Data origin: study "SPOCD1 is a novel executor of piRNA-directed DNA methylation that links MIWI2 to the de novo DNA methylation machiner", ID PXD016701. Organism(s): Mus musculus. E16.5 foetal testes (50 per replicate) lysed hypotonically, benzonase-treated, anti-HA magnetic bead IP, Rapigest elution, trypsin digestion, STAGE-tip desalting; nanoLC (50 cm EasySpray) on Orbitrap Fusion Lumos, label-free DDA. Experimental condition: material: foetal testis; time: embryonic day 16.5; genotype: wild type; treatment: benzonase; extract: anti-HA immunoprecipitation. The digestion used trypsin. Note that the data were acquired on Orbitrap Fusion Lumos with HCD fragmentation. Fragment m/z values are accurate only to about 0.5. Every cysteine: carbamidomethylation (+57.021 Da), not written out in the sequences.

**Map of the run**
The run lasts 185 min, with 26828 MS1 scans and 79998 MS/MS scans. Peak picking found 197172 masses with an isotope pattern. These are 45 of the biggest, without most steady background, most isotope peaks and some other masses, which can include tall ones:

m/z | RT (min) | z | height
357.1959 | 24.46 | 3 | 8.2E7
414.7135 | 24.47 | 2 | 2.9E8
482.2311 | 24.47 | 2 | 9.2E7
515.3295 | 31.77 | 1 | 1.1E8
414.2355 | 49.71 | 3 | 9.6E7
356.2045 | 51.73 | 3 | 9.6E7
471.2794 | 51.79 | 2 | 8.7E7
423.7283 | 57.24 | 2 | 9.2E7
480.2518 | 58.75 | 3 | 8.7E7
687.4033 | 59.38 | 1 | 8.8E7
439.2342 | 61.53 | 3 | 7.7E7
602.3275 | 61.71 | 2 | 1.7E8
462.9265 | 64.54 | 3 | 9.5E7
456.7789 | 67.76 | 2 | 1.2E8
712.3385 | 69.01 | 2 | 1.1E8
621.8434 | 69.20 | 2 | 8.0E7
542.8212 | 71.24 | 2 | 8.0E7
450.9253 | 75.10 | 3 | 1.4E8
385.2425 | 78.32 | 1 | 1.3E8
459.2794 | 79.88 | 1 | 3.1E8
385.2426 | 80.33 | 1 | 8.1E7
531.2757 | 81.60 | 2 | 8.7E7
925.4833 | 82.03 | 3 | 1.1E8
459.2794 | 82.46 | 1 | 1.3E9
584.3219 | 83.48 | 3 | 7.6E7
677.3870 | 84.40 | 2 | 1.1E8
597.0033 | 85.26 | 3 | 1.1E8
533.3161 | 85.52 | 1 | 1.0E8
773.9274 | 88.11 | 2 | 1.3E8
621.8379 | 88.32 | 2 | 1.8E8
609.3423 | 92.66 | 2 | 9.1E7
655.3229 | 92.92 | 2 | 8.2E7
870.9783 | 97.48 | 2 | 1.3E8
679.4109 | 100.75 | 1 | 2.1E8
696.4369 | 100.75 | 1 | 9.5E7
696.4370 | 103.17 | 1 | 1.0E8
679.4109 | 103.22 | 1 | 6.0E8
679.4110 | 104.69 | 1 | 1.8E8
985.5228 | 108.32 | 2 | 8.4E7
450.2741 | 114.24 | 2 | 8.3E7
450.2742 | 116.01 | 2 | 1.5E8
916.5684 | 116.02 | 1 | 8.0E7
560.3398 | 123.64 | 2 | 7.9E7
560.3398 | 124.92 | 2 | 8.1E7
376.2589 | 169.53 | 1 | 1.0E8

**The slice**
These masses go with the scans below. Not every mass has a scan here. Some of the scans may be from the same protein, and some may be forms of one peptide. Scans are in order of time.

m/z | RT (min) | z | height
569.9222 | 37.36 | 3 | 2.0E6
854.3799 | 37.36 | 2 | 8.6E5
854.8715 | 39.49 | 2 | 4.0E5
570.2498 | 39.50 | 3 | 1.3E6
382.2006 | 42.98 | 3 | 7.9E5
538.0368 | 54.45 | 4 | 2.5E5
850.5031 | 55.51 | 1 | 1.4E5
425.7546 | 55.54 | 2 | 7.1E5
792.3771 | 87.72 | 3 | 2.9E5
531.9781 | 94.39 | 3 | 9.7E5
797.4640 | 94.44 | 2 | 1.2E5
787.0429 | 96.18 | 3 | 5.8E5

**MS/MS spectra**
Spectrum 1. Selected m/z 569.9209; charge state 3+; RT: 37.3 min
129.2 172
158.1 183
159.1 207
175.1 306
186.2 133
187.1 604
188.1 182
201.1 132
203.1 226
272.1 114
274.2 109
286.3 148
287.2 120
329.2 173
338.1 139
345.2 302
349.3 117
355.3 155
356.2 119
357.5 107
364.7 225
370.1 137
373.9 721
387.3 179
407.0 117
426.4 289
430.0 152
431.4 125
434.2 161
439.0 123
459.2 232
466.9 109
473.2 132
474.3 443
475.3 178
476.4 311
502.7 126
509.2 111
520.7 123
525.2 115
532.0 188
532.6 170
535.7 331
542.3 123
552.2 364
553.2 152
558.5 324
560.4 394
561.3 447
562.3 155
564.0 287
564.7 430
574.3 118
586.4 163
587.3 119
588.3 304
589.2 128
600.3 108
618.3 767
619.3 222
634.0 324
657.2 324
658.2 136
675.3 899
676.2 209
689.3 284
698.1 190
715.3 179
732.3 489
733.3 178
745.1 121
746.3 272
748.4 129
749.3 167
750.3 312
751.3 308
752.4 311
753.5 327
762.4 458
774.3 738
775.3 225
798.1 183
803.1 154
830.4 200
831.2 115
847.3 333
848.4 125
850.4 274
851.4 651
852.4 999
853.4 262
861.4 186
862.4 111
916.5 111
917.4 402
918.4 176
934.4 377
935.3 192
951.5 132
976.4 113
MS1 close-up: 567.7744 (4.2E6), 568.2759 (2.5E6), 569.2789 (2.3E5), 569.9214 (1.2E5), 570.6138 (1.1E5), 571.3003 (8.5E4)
Putative IDs:
1. DSGRGDSVSDNGSEAVR (prob. 99%)
Protein: Programmed cell death protein 4 (Pdcd4, Q61823)
Annotated peaks: y1-17 = 158.1; y1 = 175.1; b2 = 203.1; y2 = 274.2; b7^2 = 338.1; y3 = 345.2; b9^2 = 431.4; b5 = 473.2; y4 = 474.3; y4+i = 475.3; y5 = 561.3; y5+i = 562.3; b12^2 = 574.3; b6 = 588.3; b6+i = 589.2; y6-18 = 600.3; y6 = 618.3; y6+i = 619.3; b7-18 = 657.2; b7 = 675.3; b7+i = 676.2; y7-17 = 715.3; y7 = 732.3; y7+i = 733.3; y15^2 = 753.5; b8 = 774.3; b8+i = 775.3; y8 = 847.3; y8+i = 848.4; b9 = 861.4; b9+i = 862.4; y9 = 934.4; y9+i = 935.3; b10 = 976.4

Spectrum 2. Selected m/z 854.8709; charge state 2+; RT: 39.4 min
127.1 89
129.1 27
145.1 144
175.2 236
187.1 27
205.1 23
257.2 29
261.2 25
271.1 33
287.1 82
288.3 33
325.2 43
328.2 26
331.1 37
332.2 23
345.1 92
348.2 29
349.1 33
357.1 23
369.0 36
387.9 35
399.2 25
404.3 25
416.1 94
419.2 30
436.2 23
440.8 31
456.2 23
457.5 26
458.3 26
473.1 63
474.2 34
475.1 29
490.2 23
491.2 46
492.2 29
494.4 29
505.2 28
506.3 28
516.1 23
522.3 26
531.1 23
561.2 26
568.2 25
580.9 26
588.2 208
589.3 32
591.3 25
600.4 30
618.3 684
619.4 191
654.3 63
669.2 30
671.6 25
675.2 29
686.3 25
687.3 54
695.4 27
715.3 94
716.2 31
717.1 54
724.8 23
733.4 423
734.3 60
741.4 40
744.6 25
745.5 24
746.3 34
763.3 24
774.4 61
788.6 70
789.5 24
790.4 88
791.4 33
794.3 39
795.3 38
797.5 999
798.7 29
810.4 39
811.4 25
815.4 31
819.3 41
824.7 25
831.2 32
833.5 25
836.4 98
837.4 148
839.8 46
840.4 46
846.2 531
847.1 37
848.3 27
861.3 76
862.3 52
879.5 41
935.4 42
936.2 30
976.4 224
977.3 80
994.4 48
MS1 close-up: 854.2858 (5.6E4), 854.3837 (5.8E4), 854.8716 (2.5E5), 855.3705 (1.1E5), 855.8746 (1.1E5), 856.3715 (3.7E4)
Compared with scan 1, the neutral mass is about 0.99 Da heavier. Recurring here: that scan's b7, b8, b9, b10, y1, y3, y4 and y6.
Putative IDs:
1. DSGRGDSVSDN(deam)GSEAVR (prob. 98%)
Protein: Programmed cell death protein 4 (Pdcd4, Q61823)
Annotated peaks: y1 = 175.2; y2-17 = 257.2; y3-17 = 328.2; y3 = 345.1; b4-17 = 399.2; b4 = 416.1; b5 = 473.1; y4 = 474.2; b6 = 588.2; b6+i = 589.3; y6 = 618.3; y6+i = 619.4; b7 = 675.2; y7-18 = 715.3; y7-18+i = 716.2; y7 = 733.4; y7+i = 734.3; b8 = 774.4; y16^2 = 797.5; precursor-18^2 = 846.2; y8 = 848.3; b9 = 861.3; b9+i = 862.3; y9 = 935.4; b10 = 976.4; b10+i = 977.3

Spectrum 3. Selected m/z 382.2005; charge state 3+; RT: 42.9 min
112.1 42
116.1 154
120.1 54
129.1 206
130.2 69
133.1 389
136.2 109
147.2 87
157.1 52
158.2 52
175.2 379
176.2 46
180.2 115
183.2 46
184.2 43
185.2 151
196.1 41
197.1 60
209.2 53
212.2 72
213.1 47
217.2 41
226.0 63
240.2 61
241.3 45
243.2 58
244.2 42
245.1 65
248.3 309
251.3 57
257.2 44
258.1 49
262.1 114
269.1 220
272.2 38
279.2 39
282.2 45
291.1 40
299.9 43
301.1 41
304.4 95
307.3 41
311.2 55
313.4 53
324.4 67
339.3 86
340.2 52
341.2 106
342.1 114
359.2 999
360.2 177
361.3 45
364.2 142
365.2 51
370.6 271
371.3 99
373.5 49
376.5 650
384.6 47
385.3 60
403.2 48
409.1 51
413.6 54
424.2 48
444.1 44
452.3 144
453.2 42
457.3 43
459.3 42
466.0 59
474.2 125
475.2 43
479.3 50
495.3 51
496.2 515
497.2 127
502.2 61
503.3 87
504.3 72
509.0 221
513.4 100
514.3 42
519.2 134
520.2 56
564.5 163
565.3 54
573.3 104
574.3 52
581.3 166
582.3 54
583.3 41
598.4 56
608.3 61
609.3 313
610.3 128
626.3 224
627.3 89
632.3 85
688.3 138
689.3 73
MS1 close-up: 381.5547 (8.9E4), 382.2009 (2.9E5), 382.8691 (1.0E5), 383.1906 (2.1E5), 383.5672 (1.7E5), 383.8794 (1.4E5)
Putative IDs:
1. QLRDLCPSR (prob. 99%)
Protein: Programmed cell death protein 4 (Pdcd4, Q61823)
Annotated peaks: y1 = 175.2; y3^2 = 180.2; b4-18^2 = 248.3; y2 = 262.1; y3-18 = 341.2; y3-17 = 342.1; y3 = 359.2; y3+i = 360.2; precursor-18^3 = 376.5; y7^2 = 452.3; y8^2 = 509.0; b4 = 513.4; b4+i = 514.3; y4 = 519.2; y4+i = 520.2; b5 = 626.3; b5+i = 627.3; y5 = 632.3

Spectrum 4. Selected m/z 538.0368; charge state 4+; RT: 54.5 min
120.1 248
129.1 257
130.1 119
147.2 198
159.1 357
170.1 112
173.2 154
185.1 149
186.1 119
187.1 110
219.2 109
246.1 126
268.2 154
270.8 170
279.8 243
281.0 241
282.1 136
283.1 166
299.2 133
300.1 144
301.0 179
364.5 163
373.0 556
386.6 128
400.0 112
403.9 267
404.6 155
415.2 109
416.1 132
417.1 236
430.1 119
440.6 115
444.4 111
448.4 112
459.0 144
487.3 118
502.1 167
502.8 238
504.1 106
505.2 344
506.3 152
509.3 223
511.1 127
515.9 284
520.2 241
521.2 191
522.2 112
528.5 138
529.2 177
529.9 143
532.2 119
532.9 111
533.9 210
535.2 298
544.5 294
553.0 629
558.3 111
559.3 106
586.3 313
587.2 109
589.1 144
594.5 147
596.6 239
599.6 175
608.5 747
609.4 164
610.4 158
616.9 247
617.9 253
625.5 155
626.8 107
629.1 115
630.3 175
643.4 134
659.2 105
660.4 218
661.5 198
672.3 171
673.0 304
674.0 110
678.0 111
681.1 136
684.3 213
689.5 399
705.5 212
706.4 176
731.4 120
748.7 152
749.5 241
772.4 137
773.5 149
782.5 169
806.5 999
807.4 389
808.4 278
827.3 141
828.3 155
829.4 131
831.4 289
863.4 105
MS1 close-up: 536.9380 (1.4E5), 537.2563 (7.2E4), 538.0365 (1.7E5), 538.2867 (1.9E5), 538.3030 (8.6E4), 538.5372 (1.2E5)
Putative IDs:
1. RKDSVWGSGGGQQPVNHLVK (prob. 99%)
Protein: Programmed cell death protein 4 (Pdcd4, Q61823)
Annotated peaks: a1 or y1-18 = 129.1; y1 = 147.2; imm W = 159.1; y2 = 246.1; b4 or b9^2 = 487.3; b10^2 = 515.9; b11^2 = 544.5; b5 = 586.3; b5+i = 587.2; y11^2 = 589.1; b12^2 = 608.5; b13^2 = 672.3; y14^2 = 689.5; b6 = 772.4; y15^2 = 782.5; y7 = 806.5; y7+i = 807.4

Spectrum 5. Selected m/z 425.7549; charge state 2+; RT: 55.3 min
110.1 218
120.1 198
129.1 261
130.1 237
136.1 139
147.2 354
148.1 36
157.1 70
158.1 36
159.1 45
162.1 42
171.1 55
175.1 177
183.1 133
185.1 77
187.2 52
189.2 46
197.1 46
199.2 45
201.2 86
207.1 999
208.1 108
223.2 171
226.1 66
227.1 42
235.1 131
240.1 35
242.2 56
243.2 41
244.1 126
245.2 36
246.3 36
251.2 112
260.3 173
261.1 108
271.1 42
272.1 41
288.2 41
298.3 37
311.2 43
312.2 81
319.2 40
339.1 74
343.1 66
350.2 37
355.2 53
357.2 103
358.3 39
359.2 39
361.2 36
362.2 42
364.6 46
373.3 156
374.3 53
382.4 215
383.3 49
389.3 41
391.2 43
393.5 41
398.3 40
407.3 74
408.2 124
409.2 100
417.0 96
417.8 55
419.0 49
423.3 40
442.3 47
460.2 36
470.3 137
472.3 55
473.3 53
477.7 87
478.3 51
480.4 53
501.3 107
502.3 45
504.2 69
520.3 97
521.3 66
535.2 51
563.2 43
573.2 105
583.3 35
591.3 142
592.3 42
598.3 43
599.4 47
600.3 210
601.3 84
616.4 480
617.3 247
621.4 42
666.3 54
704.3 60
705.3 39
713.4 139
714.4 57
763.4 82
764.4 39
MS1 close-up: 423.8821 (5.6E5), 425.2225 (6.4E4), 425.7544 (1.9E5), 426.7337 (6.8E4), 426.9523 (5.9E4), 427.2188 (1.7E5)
Putative IDs:
1. SFDKLLK (prob. 99%)
Protein: Programmed cell death protein 4 (Pdcd4, Q61823) (or a close relative)
Annotated peaks: imm F = 120.1; y1-18 = 129.1; y1 = 147.2; a2 = 207.1; b2 = 235.1; y4^2 = 251.2; y2 = 260.3; b3 = 350.2; y3 = 373.3; y3+i = 374.3; y6^2 = 382.4; precursor-18^2 = 417.0; b4-18 = 460.2; b4 = 478.3; y4 = 501.3; y4+i = 502.3; b5 = 591.3; b5+i = 592.3; y5-17 = 599.4; y5 = 616.4; y5+i = 617.3; b6 = 704.3; y6 = 763.4; y6+i = 764.4

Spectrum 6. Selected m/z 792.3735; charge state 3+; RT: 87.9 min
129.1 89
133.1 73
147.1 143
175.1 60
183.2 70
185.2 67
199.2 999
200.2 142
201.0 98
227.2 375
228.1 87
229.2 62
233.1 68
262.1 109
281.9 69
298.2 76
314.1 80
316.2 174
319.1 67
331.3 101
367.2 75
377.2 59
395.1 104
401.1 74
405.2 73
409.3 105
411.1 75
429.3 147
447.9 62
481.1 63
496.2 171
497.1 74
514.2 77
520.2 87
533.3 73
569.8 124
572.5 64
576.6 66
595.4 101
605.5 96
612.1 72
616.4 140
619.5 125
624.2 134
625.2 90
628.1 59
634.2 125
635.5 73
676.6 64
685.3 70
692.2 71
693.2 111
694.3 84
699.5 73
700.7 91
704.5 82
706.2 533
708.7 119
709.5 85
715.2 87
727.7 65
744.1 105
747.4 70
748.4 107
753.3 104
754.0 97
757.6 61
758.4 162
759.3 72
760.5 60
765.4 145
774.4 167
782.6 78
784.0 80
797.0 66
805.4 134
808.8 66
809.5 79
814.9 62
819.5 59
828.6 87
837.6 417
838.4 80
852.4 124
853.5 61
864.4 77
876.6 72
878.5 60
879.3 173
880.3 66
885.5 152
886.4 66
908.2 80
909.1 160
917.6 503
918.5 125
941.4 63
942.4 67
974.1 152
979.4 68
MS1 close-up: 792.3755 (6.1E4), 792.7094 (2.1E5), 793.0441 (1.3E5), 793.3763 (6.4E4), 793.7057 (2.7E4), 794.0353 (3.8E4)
Putative IDs:
1. LLSDLCGTVM(ox)STNDVEKSFDK (prob. 99%)
Protein: Programmed cell death protein 4 (Pdcd4, Q61823)
Annotated peaks: y1-18 = 129.1; y1 = 147.1; a2 = 199.2; b2 = 227.2; y2 = 262.1; b3 = 314.1; y10^3 = 395.1; y3 = 409.3; b4 = 429.3; y4 = 496.2; y4+i = 497.1; y5 = 624.2; y12^2 = 708.7; y6 = 753.3; y13^2 = 758.4; y15^2 = 837.6; y7 = 852.4; y7+i = 853.5; y16^2 = 917.6; b9-18 = 941.4; y17^2 = 974.1

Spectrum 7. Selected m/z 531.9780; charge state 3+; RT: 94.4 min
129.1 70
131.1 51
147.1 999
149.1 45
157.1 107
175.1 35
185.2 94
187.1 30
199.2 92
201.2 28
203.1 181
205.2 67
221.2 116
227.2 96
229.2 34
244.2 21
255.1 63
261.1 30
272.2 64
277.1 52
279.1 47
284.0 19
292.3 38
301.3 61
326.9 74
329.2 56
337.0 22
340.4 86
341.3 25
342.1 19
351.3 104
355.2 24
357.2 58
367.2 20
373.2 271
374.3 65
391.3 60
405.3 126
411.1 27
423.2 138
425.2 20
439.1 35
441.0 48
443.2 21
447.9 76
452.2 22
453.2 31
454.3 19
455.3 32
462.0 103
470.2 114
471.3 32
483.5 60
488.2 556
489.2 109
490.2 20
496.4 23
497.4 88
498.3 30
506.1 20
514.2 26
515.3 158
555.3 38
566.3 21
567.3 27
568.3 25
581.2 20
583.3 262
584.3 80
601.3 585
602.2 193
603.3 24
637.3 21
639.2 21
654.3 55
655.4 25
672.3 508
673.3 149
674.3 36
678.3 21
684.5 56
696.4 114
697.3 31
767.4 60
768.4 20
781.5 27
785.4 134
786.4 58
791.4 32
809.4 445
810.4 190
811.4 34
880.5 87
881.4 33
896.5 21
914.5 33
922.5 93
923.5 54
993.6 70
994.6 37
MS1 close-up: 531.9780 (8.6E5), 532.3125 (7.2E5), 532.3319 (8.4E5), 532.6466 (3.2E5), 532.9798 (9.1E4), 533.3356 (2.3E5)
Putative IDs:
1. LLKDLPELALDTPR (prob. 99%)
Protein: Programmed cell death protein 4 (Pdcd4, Q61823)
Annotated peaks: y1-18 = 157.1; y1 = 175.1; a2 = 199.2; b2 = 227.2; y2-17 = 255.1; y2 = 272.2; y3 = 373.2; y3+i = 374.3; b7^2 = 405.3; b8^2 = 462.0; b4 = 470.2; y4 = 488.2; y4+i = 489.2; b9^2 or y9-18^2 = 497.4; b5-17 = 566.3; b5 = 583.3; y5 = 601.3; y5+i = 602.2; y6-18 = 654.3; y6 = 672.3; y6+i = 673.3; y12^2 = 684.5; y7 = 785.4; y7+i = 786.4; b7 = 809.4; b7+i = 810.4; y8 = 914.5; b8 = 922.5; b8+i = 923.5; b9 = 993.6; b9+i = 994.6

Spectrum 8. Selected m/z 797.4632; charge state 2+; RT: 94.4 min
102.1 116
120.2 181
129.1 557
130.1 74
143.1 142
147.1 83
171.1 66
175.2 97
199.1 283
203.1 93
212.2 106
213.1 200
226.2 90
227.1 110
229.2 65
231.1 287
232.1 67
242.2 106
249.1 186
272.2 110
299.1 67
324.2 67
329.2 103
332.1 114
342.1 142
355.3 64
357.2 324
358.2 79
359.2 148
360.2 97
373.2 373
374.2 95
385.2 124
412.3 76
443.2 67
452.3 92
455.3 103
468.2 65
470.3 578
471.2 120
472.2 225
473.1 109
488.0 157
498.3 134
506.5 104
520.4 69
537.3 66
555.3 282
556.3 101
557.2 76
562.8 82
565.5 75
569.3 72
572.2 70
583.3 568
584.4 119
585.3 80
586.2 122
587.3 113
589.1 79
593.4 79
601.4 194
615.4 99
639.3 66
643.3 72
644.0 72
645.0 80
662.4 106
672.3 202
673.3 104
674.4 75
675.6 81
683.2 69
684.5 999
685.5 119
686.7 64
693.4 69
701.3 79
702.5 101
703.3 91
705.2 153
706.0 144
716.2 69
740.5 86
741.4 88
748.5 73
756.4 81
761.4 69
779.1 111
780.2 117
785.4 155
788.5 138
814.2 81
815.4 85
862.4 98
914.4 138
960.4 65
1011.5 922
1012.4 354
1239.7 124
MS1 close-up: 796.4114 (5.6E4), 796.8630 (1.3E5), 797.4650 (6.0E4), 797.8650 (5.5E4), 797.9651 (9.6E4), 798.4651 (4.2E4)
Same neutral mass as scan 7, at another charge and at about the same time. Recurring here: that scan's y1, y2, y3, y5, y6, y7, y8 and y12^2.
Putative IDs:
1. LLKDLPELALDTPR (prob. 99%)
Protein: Programmed cell death protein 4 (Pdcd4, Q61823)
Annotated peaks: y1 = 175.2; a2 = 199.1; b2 = 227.1; y2 = 272.2; b3 = 355.3; y3 = 373.2; y3+i = 374.2; b4-18 = 452.3; b4 = 470.3; y9^2 = 506.5; a5 = 555.3; y10^2 = 562.8; b5-18 = 565.5; b5 = 583.3; b5+i = 584.4; y5 = 601.4; b6-18 = 662.4; y6 = 672.3; y6+i = 673.3; y12^2 = 684.5; y7 = 785.4; precursor-18^2 = 788.5; y8 = 914.4; y9 = 1011.5; y9+i = 1012.4; y11 = 1239.7

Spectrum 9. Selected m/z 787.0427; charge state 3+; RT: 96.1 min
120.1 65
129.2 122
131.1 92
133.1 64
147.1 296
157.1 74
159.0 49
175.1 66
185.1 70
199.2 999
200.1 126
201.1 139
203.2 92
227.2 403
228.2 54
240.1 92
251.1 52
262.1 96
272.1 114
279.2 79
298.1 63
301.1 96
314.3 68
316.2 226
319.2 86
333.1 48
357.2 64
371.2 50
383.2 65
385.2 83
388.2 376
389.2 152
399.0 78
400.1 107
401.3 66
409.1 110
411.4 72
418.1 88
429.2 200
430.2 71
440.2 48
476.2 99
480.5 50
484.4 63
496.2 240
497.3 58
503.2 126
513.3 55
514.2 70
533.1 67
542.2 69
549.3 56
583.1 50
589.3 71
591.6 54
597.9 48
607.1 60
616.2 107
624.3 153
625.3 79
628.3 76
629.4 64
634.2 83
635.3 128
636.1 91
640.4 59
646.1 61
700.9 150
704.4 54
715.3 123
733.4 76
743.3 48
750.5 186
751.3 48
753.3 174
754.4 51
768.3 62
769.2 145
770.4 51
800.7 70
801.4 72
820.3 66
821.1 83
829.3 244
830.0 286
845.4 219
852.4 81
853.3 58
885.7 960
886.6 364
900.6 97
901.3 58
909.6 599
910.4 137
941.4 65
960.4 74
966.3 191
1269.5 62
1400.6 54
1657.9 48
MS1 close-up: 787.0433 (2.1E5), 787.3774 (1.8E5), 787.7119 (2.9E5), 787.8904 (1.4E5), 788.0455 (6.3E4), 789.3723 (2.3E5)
Compared with scan 6, this peptide measures about 15.99 Da lighter. Shared peaks include that scan's b4, y1, y2, y3, y4, y5, y6 and y7. Moved by the same mass, divided by the ion's charge: that scan's y12^2 to 700.9, y13^2 to 750.5, y15^2 to 829.3, y16^2 to 909.6, y17^2 to 966.3.
Putative IDs:
1. LLSDLCGTVMSTNDVEKSFDK (prob. 99%)
Protein: Programmed cell death protein 4 (Pdcd4, Q61823)
Annotated peaks: imm F = 120.1; y1-18 = 129.2; y1 = 147.1; a2 = 199.2; b2 = 227.2; y2 = 262.1; b3 = 314.3; y3 = 409.1; b4 = 429.2; b4+i = 430.2; y8^2 = 484.4; y4 = 496.2; y4+i = 497.3; b5 = 542.2; b11^2 = 589.3; y5 = 624.3; y5+i = 625.3; y11^2 = 635.3; y12^2 = 700.9; y13^2 = 750.5; y6 = 753.3; y15-18^2 = 820.3; y15^2 = 829.3; y7 = 852.4; y16-18^2 = 900.6; y16^2 = 909.6; b9-18 = 941.4; y17^2 = 966.3; y11 = 1269.5; y12 = 1400.6; y15 = 1657.9

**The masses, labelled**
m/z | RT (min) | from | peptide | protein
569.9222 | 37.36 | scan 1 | DSGRGDSVSDNGSEAVR | Pdcd4
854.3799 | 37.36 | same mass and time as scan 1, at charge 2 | DSGRGDSVSDNGSEAVR | Pdcd4
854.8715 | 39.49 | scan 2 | DSGRGDSVSDN(deam)GSEAVR | Pdcd4
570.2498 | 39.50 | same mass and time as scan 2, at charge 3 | DSGRGDSVSDN(deam)GSEAVR | Pdcd4
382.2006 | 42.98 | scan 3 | QLRDLCPSR | Pdcd4
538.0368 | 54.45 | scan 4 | RKDSVWGSGGGQQPVNHLVK | Pdcd4
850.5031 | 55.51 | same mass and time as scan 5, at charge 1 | SFDKLLK | Pdcd4 (or a close relative)
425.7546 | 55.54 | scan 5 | SFDKLLK | Pdcd4 (or a close relative)
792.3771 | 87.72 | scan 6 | LLSDLCGTVM(ox)STNDVEKSFDK | Pdcd4
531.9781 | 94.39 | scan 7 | LLKDLPELALDTPR | Pdcd4
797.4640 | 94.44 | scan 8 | LLKDLPELALDTPR | Pdcd4
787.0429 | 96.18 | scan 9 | LLSDLCGTVMSTNDVEKSFDK | Pdcd4

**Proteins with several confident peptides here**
- Scans 1, 2, 3, 4, 5, 6, 7, 8 and 9: 6 peptides of Programmed cell death protein 4 (Pdcd4, Q61823). These scans cover residues 70-86, 222-256, 310-329 and 442-450 of its 469 residues. 1 of the peptides could also come from a close relative.